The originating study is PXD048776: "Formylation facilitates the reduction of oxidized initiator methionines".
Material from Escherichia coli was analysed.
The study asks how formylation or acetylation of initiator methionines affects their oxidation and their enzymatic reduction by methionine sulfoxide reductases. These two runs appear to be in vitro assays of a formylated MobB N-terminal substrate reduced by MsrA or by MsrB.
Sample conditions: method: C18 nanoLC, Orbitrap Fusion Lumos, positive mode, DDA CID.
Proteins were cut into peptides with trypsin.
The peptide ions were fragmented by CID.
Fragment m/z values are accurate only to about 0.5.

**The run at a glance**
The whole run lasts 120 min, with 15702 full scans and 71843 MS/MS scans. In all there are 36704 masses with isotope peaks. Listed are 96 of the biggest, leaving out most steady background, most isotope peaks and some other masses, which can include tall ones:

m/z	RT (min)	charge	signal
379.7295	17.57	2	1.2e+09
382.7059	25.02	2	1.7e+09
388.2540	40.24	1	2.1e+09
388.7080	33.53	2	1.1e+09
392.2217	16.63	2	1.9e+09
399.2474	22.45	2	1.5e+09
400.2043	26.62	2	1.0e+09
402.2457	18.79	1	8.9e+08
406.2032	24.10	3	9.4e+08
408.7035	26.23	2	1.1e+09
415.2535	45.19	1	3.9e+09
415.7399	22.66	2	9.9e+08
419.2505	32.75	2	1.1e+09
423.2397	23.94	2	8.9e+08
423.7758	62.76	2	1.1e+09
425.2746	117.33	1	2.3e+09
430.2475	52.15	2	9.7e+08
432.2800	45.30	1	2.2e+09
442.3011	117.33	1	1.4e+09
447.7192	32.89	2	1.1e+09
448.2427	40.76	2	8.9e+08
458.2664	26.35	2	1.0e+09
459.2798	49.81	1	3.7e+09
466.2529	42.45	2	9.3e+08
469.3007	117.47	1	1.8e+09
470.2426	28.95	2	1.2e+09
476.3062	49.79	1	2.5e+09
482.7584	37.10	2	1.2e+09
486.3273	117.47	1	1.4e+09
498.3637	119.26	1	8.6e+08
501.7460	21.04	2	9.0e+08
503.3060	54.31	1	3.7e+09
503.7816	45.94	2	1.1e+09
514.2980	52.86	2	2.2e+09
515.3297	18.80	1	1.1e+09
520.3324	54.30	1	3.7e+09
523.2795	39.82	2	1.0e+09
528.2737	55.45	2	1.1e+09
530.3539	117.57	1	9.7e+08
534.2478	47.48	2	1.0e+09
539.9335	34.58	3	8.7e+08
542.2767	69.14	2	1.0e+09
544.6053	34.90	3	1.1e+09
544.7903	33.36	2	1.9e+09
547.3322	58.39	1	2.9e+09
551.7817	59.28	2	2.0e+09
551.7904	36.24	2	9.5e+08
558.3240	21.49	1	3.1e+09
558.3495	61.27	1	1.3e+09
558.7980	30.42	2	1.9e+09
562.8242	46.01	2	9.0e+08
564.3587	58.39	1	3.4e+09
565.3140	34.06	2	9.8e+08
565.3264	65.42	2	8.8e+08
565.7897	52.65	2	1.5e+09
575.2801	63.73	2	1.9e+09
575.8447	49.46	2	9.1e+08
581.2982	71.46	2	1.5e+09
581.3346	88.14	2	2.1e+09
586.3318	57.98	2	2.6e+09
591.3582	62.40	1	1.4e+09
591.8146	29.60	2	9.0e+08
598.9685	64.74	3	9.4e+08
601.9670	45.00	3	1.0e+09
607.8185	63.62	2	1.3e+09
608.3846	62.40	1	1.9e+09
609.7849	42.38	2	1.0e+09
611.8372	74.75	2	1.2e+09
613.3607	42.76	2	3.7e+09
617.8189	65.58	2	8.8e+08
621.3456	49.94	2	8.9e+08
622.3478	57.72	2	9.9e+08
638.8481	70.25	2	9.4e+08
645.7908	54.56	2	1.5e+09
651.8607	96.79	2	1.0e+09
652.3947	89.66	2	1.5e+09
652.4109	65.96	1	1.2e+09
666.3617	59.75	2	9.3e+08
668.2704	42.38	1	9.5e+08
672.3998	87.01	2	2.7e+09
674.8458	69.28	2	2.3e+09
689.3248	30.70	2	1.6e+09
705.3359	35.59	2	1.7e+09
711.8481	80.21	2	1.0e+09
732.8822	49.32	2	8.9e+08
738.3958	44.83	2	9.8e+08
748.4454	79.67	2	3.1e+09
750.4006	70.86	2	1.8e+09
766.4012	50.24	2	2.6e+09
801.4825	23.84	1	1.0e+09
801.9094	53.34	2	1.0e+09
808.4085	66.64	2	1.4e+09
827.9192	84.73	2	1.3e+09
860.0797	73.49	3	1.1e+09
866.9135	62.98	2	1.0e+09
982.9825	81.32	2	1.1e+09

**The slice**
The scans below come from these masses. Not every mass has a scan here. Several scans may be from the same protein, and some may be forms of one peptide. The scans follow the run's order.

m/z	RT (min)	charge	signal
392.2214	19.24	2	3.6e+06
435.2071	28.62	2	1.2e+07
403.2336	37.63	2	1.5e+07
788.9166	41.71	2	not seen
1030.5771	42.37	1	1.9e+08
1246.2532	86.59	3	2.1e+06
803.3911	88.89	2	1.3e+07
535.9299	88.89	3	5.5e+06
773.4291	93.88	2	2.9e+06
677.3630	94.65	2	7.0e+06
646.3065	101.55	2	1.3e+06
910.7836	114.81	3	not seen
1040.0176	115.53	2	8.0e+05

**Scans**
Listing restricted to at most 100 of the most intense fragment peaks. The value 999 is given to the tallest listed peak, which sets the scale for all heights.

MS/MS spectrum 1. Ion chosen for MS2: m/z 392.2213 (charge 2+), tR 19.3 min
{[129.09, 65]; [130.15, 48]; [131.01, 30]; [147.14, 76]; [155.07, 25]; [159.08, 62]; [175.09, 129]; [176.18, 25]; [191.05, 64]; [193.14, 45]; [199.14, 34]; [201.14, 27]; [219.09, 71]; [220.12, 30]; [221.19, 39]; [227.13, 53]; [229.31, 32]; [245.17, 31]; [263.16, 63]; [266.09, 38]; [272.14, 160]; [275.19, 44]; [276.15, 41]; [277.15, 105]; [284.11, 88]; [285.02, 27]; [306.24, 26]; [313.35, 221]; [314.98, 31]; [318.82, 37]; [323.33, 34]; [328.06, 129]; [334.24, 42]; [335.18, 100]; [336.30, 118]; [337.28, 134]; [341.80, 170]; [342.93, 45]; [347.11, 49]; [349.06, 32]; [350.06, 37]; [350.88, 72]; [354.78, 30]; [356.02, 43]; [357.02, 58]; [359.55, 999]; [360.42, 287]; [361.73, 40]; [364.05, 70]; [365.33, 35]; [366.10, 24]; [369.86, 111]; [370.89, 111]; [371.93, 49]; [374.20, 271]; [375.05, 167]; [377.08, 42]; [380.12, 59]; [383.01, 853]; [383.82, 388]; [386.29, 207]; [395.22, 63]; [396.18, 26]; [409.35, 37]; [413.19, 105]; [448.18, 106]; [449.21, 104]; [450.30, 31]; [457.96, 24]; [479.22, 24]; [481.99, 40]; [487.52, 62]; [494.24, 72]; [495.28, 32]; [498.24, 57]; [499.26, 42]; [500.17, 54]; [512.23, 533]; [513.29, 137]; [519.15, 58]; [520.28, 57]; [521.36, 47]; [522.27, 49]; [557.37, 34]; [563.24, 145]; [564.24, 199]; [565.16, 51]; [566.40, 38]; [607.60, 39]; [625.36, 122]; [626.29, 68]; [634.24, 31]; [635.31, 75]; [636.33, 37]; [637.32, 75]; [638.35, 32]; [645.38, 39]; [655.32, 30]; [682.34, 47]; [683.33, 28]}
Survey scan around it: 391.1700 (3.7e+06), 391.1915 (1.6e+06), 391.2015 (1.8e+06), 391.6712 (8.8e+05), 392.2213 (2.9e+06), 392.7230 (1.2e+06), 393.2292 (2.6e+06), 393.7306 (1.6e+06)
Fragment assignments:
m/z 147.14: y1
m/z 284.11: y2
m/z 413.19: y3
m/z 512.23: y4
m/z 625.36: y5
m/z 313.35: y5^2
m/z 682.34: y6
m/z 341.80: y6^2
m/z 159.08: b2
m/z 272.14: b3
m/z 500.17: b5
m/z 637.32: b6
m/z 129.09: y1-18
m/z 395.22: y3-18
m/z 494.24: y4-18
m/z 383.01: p-18^2
m/z 513.29: y4 iso1
m/z 638.35: b6 iso1
First choice: TGIVEHK - 99%

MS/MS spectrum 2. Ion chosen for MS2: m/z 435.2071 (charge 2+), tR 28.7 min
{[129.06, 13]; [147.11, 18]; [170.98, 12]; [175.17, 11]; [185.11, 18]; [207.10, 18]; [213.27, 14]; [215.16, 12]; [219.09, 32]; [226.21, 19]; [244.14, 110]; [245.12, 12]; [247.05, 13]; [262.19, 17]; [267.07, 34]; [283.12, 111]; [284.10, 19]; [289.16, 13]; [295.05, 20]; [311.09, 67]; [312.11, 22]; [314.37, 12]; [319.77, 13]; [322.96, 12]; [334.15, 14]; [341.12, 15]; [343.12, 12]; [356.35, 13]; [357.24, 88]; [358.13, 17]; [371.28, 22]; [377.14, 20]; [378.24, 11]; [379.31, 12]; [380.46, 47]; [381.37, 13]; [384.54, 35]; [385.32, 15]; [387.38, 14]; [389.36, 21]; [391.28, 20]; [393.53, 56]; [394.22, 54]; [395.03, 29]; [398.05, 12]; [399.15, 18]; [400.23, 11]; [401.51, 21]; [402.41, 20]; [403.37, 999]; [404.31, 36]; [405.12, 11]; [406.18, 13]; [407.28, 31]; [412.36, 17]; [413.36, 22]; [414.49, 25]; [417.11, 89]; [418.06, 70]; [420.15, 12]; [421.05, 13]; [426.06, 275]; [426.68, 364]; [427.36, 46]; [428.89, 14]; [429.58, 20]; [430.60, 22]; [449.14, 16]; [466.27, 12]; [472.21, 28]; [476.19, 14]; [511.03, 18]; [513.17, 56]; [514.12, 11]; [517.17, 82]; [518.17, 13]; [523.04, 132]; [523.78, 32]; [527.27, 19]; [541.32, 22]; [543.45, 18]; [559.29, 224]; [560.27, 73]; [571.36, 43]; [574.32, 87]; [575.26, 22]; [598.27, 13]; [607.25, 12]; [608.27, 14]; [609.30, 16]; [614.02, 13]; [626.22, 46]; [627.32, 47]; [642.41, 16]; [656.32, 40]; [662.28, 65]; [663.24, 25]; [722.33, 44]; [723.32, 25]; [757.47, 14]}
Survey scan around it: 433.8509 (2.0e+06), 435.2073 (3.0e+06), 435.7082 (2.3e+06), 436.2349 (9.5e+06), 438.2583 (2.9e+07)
Fragment assignments:
m/z 244.14: y2
m/z 357.24: y3
m/z 472.21: y4
m/z 559.29: y5
m/z 722.33: y6
m/z 311.09: b2
m/z 513.17: b4
m/z 626.22: b5
m/z 723.32: b6
m/z 541.32: y5-18
m/z 283.12: a2
m/z 426.68: p-18^2
m/z 358.13: y3 iso1
m/z 514.12: b4 iso1
m/z 560.27: y5 iso1
First choice: M(ox)YSDLPK - 99%

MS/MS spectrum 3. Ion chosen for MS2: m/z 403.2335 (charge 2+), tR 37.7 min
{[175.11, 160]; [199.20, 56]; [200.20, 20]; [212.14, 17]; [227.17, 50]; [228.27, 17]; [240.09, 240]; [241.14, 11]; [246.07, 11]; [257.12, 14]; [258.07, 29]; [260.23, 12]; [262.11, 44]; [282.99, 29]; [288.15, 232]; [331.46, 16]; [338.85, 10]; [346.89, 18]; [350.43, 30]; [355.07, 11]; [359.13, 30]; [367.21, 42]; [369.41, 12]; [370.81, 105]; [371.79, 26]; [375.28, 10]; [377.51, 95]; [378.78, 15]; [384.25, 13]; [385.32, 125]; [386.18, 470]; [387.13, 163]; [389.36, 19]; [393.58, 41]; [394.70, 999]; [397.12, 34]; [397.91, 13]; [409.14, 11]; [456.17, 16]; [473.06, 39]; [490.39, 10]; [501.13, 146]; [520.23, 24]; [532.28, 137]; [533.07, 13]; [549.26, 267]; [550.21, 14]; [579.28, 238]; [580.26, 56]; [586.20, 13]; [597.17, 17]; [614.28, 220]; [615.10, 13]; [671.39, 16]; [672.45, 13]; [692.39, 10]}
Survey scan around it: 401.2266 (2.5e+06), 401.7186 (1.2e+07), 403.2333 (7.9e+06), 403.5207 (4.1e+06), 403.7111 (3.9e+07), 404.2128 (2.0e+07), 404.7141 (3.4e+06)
Fragment assignments:
m/z 175.11: y1
m/z 262.11: y2
m/z 579.28: y5
m/z 227.17: b2
m/z 199.20: a2
m/z 394.70: p-18^2
m/z 580.26: y5 iso1
First choice: LIGIM(ox)SR - 95%

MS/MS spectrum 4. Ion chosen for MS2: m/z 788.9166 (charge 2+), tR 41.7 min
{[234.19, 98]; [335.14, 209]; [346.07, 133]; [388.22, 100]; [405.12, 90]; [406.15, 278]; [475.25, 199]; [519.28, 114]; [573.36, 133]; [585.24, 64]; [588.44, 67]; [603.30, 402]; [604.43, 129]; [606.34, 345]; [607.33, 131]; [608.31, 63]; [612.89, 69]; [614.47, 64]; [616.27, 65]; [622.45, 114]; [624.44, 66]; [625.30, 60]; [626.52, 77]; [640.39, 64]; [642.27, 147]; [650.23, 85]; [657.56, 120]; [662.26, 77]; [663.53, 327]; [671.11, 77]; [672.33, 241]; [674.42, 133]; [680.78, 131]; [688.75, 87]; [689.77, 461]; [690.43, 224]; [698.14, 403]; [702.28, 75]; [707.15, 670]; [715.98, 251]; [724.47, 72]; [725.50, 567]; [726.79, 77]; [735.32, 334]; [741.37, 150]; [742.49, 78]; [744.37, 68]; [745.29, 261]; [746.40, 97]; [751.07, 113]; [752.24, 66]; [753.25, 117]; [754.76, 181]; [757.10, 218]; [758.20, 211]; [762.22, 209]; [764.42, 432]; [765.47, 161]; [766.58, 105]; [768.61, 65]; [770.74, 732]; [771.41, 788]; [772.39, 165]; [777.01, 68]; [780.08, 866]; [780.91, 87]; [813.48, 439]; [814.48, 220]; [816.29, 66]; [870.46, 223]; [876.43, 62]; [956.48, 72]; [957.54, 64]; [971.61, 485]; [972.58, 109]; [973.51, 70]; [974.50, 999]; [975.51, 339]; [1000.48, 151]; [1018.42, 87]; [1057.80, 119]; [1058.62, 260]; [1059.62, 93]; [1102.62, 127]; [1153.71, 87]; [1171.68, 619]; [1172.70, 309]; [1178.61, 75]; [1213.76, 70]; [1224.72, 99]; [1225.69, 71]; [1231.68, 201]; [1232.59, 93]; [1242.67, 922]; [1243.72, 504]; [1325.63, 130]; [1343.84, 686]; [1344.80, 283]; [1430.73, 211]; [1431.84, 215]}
Fragment assignments:
m/z 234.19: y2
m/z 335.14: y3
m/z 406.15: y4
m/z 519.28: y5
m/z 606.34: y6
m/z 764.42: y8
m/z 974.50: y10
m/z 1102.62: y11
m/z 1231.68: y12
m/z 616.27: y12^2
m/z 689.77: y13^2
m/z 346.07: b3
m/z 475.25: b4
m/z 603.30: b5
m/z 813.48: b7
m/z 870.46: b8
m/z 971.61: b9
m/z 1058.62: b10
m/z 1171.68: b11
m/z 1242.67: b12
m/z 1343.84: b13
m/z 1430.73: b14
m/z 715.98: b14^2
m/z 388.22: y4-18
m/z 588.44: y6-18
m/z 956.48: y10-18
m/z 1213.76: y12-18
m/z 585.24: b5-18
m/z 1153.71: b11-18
m/z 1224.72: b12-18
m/z 672.33: a6 or b13^2
m/z 780.08: p-18^2
m/z 604.43: b5 iso1
m/z 607.33: y6 iso1
m/z 765.47: y8 iso1
m/z 814.48: b7 iso1
m/z 972.58: b9 iso1
m/z 975.51: y10 iso1
m/z 1059.62: b10 iso1
m/z 1172.70: b11 iso1
m/z 1232.59: y12 iso1
m/z 1243.72: b12 iso1
m/z 1344.80: b13 iso1
m/z 1431.84: b14 iso1
First choice: VVM(ox)EKPLGTSLATSQ - 99%

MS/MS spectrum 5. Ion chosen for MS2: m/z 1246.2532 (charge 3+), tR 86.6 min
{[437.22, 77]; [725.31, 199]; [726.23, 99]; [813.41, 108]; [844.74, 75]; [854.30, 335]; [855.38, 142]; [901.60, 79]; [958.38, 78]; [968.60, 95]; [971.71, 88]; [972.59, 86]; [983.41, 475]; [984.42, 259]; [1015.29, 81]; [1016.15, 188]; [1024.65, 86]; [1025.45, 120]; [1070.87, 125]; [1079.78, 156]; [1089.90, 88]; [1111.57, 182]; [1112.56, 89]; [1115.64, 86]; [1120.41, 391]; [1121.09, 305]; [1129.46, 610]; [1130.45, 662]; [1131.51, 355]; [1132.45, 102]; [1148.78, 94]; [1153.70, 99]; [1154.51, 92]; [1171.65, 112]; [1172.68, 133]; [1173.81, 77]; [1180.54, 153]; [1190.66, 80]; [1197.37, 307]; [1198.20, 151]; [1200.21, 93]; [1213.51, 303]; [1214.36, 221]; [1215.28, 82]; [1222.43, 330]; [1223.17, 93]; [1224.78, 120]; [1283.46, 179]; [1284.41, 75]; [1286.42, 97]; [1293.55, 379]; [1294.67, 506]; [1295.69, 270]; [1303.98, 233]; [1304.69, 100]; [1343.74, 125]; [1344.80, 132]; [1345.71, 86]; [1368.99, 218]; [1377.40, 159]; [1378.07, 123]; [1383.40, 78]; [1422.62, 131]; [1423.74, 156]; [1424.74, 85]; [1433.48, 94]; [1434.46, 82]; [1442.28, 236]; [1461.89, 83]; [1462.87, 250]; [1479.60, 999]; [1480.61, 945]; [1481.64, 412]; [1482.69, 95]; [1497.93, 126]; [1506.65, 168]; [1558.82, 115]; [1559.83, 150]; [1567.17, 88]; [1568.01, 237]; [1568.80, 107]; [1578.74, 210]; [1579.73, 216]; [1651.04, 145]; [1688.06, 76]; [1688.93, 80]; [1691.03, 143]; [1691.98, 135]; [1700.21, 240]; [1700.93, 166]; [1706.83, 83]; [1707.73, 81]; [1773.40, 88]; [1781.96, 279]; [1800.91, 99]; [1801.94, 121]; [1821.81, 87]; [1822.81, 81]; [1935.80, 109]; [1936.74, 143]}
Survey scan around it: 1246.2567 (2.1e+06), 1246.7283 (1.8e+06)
Against scan 4, the neutral mass is about 2159.92 Da heavier. Shared peaks include scan 4's b7, b11 and b13.
Fragment assignments:
m/z 437.22: y3
m/z 725.31: y5
m/z 854.30: y6
m/z 983.41: y7
m/z 1130.45: y8
m/z 1293.55: y9
m/z 1422.62: y10
m/z 1479.60: y11
m/z 1578.74: y12
m/z 1706.83: y13
m/z 1821.81: y14
m/z 1936.74: y15
m/z 1025.45: y16^2
m/z 1089.90: y17^2
m/z 1197.37: y19^2
m/z 1283.46: y21^2
m/z 1383.40: y23^2
m/z 1462.87: y25^2
m/z 1568.01: y27^2
m/z 1180.54: y30^3
m/z 813.41: b7
m/z 1171.65: b11
m/z 1343.74: b13
m/z 1558.82: b15
m/z 1800.91: b17
m/z 958.38: b18^2
m/z 1016.15: b19^2
m/z 1129.46: b21^2
m/z 1222.43: b23^2
m/z 1303.98: b24^2
m/z 1442.28: b26^2
m/z 1506.65: b27^2
m/z 1651.04: b29^2
m/z 1700.21: b30^2
m/z 1781.96: b31^2
m/z 1213.51: y31^3 or b23-18^2
m/z 726.23: y5 iso1
m/z 855.38: y6 iso1
m/z 984.42: y7 iso1
m/z 1131.51: y8 iso1
m/z 1344.80: b13 iso1
m/z 1480.61: y11 iso1
m/z 1579.73: y12 iso1
m/z 1707.73: y13 iso1
m/z 1801.94: b17 iso1
m/z 1822.81: y14 iso1
First choice: VVM(ox)EKPLGTSLATSQEIN(deam)DQVGEYFEEC(cam)QVYR - 60%; VVM(ox)EKPLGTSLATSQ(deam)EINDQVGEYFEEC(cam)QVYR - 25%; VVM(ox)EKPLGTSLATSQEINDQ(deam)VGEYFEEC(cam)QVYR - 5%
The peaks do not settle the modification site.

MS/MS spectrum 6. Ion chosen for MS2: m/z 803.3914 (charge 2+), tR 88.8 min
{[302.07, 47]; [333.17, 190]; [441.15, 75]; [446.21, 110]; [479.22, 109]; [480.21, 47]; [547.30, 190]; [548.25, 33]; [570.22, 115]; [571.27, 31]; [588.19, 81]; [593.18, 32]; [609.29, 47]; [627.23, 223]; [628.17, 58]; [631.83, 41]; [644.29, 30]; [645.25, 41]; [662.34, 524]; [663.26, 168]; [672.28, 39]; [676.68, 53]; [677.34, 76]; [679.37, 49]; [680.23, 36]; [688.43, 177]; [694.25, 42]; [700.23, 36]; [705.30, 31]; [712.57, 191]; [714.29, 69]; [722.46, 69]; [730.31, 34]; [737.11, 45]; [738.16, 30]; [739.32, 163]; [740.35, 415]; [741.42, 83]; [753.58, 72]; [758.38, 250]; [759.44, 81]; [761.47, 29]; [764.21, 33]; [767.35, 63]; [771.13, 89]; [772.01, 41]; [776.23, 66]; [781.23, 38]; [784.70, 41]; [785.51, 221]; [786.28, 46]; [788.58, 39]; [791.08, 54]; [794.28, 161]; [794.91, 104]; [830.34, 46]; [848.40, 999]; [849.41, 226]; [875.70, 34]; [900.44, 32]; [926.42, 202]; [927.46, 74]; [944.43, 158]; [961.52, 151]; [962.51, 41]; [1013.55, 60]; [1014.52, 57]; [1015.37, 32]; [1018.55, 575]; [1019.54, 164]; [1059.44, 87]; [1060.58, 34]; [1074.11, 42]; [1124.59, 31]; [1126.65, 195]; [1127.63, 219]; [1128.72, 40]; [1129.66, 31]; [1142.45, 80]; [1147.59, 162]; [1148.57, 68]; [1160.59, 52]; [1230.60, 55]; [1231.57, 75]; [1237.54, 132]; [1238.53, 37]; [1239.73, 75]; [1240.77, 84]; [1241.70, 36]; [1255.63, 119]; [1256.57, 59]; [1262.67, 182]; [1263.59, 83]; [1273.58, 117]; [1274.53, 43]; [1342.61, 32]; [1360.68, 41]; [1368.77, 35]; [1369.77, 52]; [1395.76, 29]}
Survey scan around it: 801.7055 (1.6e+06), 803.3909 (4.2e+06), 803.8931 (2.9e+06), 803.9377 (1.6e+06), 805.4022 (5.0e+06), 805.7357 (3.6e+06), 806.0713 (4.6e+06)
Fragment assignments:
m/z 333.17: y3
m/z 446.21: y4
m/z 547.30: y5
m/z 662.34: y6
m/z 848.40: y7
m/z 961.52: y8
m/z 1018.55: y9
m/z 1147.59: y10
m/z 1262.67: y11
m/z 631.83: y11^2
m/z 688.43: y12^2
m/z 588.19: b5
m/z 645.25: b6
m/z 758.38: b7
m/z 944.43: b8
m/z 1059.44: b9
m/z 1160.59: b10
m/z 1273.58: b11
m/z 1360.68: b12
m/z 644.29: y6-18
m/z 830.34: y7-18
m/z 441.15: b4-18
m/z 570.22: b5-18
m/z 627.23: b6-18
m/z 740.35: b7-18
m/z 926.42: b8-18
m/z 1142.45: b10-18
m/z 1255.63: b11-18
m/z 1342.61: b12-18
m/z 794.28: p-18^2
m/z 548.25: y5 iso1
m/z 628.17: b6-18 iso1
m/z 663.26: y6 iso1
m/z 741.42: b7-18 iso1
m/z 759.44: b7 iso1
m/z 849.41: y7 iso1
m/z 927.46: b8-18 iso1
m/z 962.51: y8 iso1
m/z 1019.54: y9 iso1
m/z 1060.58: b9 iso1
m/z 1148.57: y10 iso1
m/z 1256.57: b11-18 iso1
m/z 1263.59: y11 iso1
m/z 1274.53: b11 iso1
First choice: ETIDEGLWDTLSAR - 99%

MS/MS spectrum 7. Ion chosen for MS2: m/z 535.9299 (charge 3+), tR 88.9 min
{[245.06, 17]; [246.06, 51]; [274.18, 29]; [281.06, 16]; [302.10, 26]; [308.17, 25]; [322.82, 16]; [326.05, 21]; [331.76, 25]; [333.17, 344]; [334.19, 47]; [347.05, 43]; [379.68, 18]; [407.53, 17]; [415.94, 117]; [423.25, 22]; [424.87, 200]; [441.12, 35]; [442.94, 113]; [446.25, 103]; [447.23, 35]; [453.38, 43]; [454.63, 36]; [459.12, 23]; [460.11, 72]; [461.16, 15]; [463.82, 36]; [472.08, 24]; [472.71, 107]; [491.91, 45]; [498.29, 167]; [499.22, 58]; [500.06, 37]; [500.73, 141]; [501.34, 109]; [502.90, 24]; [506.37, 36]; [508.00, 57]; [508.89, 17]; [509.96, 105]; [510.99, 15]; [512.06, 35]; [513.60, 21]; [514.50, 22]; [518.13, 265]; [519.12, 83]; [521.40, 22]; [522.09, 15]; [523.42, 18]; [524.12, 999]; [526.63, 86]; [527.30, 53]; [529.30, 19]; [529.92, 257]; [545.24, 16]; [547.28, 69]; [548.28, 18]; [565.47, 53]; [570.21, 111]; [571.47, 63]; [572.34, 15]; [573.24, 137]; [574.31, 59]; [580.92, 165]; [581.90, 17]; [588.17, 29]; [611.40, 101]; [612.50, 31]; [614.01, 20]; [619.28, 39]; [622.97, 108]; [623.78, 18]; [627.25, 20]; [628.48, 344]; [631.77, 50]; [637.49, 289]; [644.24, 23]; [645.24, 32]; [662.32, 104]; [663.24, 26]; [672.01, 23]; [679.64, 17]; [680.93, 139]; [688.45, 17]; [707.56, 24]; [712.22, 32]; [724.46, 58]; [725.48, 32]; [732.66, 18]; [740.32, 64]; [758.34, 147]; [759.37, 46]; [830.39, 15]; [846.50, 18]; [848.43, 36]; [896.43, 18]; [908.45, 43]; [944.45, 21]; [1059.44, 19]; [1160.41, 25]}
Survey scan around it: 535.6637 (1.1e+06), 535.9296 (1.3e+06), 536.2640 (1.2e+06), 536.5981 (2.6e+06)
The same neutral mass as scan 6, in a different charge state and at about the same time. The peaks in common include that scan's b8, b10, y3, y4, y5, y6, y7 and y11^2.
Fragment assignments:
m/z 246.06: y2
m/z 333.17: y3
m/z 446.25: y4
m/z 547.28: y5
m/z 662.32: y6
m/z 848.43: y7
m/z 424.87: y7^2
m/z 509.96: y9^2
m/z 631.77: y11^2
m/z 459.12: b4
m/z 588.17: b5
m/z 645.24: b6
m/z 758.34: b7
m/z 944.45: b8
m/z 1160.41: b10
m/z 580.92: b10^2
m/z 637.49: b11^2
m/z 680.93: b12^2
m/z 415.94: y7-18^2
m/z 500.73: y9-18^2
m/z 622.97: y11-18^2
m/z 570.21: b5-18
m/z 627.25: b6-18
m/z 628.48: b11-18^2
m/z 447.23: y4 iso1
m/z 548.28: y5 iso1
m/z 663.24: y6 iso1
m/z 759.37: b7 iso1
First choice: ETIDEGLWDTLSAR - 99%

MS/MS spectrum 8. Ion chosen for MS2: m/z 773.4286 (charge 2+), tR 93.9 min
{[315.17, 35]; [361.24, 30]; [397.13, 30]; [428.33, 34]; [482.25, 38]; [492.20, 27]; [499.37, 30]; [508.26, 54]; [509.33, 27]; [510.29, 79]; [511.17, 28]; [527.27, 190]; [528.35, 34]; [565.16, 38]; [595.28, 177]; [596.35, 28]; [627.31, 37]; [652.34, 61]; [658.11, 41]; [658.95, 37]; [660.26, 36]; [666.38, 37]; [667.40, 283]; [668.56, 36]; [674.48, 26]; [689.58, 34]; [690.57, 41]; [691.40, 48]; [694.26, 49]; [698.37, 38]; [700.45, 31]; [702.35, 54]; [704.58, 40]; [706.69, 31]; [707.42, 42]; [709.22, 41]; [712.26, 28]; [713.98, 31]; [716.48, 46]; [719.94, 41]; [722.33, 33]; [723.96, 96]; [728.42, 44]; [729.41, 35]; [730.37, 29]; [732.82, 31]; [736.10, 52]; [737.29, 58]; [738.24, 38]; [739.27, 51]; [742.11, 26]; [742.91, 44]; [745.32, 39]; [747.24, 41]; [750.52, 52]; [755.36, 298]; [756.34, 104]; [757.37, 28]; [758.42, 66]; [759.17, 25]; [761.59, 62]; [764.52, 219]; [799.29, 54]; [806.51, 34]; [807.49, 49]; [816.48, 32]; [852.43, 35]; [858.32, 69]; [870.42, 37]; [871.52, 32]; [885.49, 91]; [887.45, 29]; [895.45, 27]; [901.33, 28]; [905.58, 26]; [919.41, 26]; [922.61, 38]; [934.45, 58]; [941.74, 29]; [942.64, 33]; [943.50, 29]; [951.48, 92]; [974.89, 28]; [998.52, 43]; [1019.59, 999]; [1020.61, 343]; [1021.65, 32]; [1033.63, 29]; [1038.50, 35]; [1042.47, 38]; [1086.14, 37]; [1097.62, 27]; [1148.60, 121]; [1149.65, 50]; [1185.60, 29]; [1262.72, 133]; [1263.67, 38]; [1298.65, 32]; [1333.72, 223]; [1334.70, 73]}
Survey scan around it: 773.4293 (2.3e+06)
Fragment assignments:
m/z 361.24: y3
m/z 508.26: y4
m/z 595.28: y5
m/z 807.49: y7
m/z 922.61: y8
m/z 1019.59: y9
m/z 1148.60: y10
m/z 1262.72: y11
m/z 1333.72: y12
m/z 667.40: y12^2
m/z 723.96: y13^2
m/z 527.27: b5
m/z 739.27: b7
m/z 852.43: b8
m/z 951.48: b9
m/z 1038.50: b10
m/z 1185.60: b11
m/z 1298.65: b12
m/z 722.33: b7-17
m/z 934.45: b9-17
m/z 499.37: a5
m/z 764.52: p-18^2
m/z 528.35: b5 iso1
m/z 1020.61: y9 iso1
m/z 1149.65: y10 iso1
m/z 1263.67: y11 iso1
m/z 1334.70: y12 iso1
First choice: VIANEPDLVSFLTK - 99%

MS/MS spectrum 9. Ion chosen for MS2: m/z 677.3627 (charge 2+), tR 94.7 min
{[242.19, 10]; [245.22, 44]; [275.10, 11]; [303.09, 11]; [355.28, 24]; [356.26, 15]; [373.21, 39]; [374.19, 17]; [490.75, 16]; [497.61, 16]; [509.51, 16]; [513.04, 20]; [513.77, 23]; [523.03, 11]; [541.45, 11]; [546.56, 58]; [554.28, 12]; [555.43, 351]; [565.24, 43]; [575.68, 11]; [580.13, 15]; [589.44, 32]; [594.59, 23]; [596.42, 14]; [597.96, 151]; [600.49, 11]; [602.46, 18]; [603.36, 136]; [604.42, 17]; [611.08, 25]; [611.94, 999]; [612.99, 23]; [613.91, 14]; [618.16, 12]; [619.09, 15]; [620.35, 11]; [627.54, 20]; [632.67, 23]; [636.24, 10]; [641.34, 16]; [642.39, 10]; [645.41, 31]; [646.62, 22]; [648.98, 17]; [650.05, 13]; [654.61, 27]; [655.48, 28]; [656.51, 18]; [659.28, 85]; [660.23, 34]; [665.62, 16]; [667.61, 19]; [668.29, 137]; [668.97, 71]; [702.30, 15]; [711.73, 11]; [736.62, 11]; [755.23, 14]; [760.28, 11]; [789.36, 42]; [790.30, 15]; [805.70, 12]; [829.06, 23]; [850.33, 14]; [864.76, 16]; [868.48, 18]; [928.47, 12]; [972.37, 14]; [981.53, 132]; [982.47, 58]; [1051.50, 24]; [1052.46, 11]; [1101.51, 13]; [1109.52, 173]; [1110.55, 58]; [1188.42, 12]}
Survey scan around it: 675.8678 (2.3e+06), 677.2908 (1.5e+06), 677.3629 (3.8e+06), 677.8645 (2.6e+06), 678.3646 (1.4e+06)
Fragment assignments:
m/z 245.22: y2
m/z 373.21: y3
m/z 981.53: b8
m/z 1109.52: b9
m/z 555.43: b9^2
m/z 611.94: b10^2
m/z 355.28: y3-18
m/z 668.29: p-18^2
m/z 982.47: b8 iso1
m/z 1110.55: b9 iso1
First choice: DM(ox)IQNHLLQIL - 99%

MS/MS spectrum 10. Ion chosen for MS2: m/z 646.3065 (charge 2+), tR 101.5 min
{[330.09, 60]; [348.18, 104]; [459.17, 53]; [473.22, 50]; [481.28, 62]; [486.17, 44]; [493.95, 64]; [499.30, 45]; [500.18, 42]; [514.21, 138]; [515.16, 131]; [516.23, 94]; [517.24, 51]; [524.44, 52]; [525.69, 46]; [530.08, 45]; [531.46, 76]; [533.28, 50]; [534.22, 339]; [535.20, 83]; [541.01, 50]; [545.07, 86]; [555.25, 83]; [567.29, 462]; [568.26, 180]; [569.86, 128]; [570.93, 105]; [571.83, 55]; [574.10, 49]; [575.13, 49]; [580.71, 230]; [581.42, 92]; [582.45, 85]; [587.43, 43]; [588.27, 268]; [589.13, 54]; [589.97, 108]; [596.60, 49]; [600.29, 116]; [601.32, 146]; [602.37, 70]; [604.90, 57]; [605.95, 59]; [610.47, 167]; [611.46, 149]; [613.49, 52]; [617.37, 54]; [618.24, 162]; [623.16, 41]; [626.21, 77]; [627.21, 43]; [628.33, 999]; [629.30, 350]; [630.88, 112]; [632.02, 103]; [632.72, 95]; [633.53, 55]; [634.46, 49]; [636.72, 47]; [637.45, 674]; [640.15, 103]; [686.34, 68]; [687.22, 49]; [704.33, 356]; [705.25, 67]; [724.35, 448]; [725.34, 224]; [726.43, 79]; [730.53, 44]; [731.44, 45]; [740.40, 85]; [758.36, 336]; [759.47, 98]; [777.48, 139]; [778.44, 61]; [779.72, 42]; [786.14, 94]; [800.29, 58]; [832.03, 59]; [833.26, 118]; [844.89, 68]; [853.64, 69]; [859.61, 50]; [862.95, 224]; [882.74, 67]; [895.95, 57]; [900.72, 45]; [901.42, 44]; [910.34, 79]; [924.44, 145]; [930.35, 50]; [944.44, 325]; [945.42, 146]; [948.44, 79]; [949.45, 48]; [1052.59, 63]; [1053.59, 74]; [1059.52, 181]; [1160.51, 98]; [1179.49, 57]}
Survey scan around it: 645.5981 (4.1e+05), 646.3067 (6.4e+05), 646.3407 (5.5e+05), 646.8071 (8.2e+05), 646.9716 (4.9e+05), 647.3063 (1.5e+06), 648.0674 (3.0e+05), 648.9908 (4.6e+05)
Relative to scan 7, the neutral mass is about 314.17 Da lighter. The peaks in common include scan 7's b4, b5, b7, b8 and b10. Shifted by that mass: scan 7's y6 to 348.18 (y3 here), y7 to 534.22 (y4 here).
Fragment assignments:
m/z 348.18: y3
m/z 534.22: y4
m/z 704.33: y6
m/z 948.44: y8
m/z 459.17: b4
m/z 588.27: b5
m/z 758.36: b7
m/z 944.44: b8
m/z 1059.52: b9
m/z 1160.51: b10
m/z 686.34: y6-18
m/z 930.35: y8-18
m/z 740.40: b7-18
m/z 637.45: p-18^2
m/z 535.20: y4 iso1
m/z 589.13: b5 iso1
m/z 705.25: y6 iso1
m/z 759.47: b7 iso1
m/z 945.42: b8 iso1
m/z 949.45: y8 iso1
First choice: ETIDEGLWDTL - 99%

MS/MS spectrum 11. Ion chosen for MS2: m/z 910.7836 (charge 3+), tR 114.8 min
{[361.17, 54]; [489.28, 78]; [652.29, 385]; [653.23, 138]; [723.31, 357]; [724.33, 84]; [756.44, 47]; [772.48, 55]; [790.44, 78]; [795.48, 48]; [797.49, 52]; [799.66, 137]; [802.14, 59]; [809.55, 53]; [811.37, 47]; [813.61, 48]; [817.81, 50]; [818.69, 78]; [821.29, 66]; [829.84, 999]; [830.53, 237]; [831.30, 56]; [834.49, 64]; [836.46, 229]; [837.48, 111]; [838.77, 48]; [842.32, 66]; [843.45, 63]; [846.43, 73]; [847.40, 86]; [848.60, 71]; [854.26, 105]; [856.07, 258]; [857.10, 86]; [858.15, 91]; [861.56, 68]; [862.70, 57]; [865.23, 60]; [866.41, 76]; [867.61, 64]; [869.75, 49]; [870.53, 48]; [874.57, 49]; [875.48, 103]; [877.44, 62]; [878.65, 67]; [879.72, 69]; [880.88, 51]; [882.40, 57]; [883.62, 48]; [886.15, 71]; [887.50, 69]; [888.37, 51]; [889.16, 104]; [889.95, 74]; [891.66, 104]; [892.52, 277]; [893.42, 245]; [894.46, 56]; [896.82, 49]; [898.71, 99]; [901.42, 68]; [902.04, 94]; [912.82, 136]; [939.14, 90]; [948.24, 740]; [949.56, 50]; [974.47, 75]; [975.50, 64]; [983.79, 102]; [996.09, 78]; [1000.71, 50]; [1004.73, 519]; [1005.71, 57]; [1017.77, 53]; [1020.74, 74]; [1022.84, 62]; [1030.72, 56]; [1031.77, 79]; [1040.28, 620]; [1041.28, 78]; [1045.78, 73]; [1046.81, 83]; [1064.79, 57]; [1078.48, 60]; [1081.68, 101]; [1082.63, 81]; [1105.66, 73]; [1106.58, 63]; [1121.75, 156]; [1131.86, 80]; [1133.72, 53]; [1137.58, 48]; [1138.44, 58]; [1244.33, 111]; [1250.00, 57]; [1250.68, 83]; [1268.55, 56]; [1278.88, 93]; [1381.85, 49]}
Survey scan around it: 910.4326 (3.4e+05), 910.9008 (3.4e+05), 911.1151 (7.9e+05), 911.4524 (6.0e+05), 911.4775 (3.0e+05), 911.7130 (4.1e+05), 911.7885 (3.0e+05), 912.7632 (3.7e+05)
Fragment assignments:
m/z 361.17: y3
m/z 489.28: y4
m/z 652.29: y5
m/z 723.31: y6
m/z 836.46: y7
m/z 1133.72: y10
m/z 756.44: b7
m/z 1268.55: b11
m/z 799.66: b14^2
m/z 856.07: b15^2
m/z 912.82: b16^2
m/z 948.24: b17^2
m/z 1004.73: b18^2
m/z 1040.28: b19^2
m/z 1121.75: b20^2
m/z 1278.88: b23^2
m/z 939.14: b17-18^2
m/z 653.23: y5 iso1
m/z 724.33: y6 iso1
m/z 837.48: y7 iso1
First choice: LTNNNAQGEYYITDIIALAYQEGR - 90%

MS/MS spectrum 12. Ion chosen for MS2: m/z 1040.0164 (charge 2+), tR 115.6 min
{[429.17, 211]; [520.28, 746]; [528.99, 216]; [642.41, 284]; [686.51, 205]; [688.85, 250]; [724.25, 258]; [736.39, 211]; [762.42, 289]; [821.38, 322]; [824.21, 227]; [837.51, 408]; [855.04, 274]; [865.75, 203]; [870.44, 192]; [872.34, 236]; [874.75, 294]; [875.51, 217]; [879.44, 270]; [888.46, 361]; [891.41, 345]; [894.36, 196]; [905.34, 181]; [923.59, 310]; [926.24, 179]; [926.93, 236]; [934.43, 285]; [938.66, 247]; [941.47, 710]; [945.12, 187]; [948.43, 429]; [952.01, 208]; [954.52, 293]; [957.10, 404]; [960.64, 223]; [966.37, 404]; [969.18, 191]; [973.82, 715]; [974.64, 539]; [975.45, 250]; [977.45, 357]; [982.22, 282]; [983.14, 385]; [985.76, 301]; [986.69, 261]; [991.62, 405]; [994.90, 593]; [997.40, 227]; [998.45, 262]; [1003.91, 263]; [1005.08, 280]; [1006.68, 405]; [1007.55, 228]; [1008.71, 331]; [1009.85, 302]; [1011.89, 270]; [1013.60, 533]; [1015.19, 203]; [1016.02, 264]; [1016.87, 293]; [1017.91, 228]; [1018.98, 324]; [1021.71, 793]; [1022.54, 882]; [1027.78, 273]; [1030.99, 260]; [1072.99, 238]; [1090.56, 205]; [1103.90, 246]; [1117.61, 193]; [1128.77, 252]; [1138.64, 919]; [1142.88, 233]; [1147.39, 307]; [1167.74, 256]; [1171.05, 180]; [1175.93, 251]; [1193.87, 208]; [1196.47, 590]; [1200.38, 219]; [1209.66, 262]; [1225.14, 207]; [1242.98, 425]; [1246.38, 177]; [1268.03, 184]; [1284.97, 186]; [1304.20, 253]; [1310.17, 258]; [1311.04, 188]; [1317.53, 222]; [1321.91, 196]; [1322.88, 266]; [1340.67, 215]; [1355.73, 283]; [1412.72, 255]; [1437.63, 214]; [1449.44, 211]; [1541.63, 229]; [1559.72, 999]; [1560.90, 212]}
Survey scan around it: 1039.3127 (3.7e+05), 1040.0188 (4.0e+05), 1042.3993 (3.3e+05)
Fragment assignments:
m/z 520.28: y5
m/z 724.25: y7
m/z 837.51: y8
m/z 966.37: y9
m/z 1138.64: y11
m/z 1209.66: y12
m/z 1437.63: y14
m/z 642.41: b6
m/z 870.44: b8
m/z 941.47: b9
m/z 998.45: b10
m/z 1355.73: b13
m/z 1412.72: b14
m/z 1559.72: b15
m/z 923.59: b9-18
m/z 1030.99: p-18^2
m/z 1560.90: b15 iso1
First choice: DQITALDLAGDELGFPGSLF - 99%

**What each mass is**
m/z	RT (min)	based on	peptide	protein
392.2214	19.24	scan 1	TGIVEHK	glmU
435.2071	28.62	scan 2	M(ox)YSDLPK	glmU
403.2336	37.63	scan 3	LIGIM(ox)SR	add
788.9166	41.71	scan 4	VVM(ox)EKPLGTSLATSQ	zwf
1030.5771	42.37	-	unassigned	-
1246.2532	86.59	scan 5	VVM(ox)EKPLGTSLATSQEIN(deam)DQVGEYFEEC(cam)QVYR (site uncertain)	zwf
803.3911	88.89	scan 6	ETIDEGLWDTLSAR	zwf
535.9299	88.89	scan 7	ETIDEGLWDTLSAR	zwf
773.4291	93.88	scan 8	VIANEPDLVSFLTK	add
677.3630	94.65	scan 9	DM(ox)IQNHLLQIL	zwf
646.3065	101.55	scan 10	ETIDEGLWDTL	zwf
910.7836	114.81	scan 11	LTNNNAQGEYYITDIIALAYQEGR	glmU
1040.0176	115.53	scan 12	DQITALDLAGDELGFPGSLF	add

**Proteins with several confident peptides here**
- Scans 1, 2 and 11: 3 peptides of Bifunctional protein GlmU (glmU, P0ACC8). These scans cover residues 19-25, 150-156 and 187-210 of its 456 residues.
- Scans 3, 8 and 12: 3 peptides of Adenosine deaminase (add, P22333). These scans cover residues 49-62, 136-142 and 161-180 of its 333 residues.
- Scans 4, 5, 6, 7, 9 and 10: 5 peptides of Glucose-6-phosphate 1-dehydrogenase (zwf, Q8XCJ6). These scans cover residues 72-85, 143-174 and 234-244 of its 491 residues.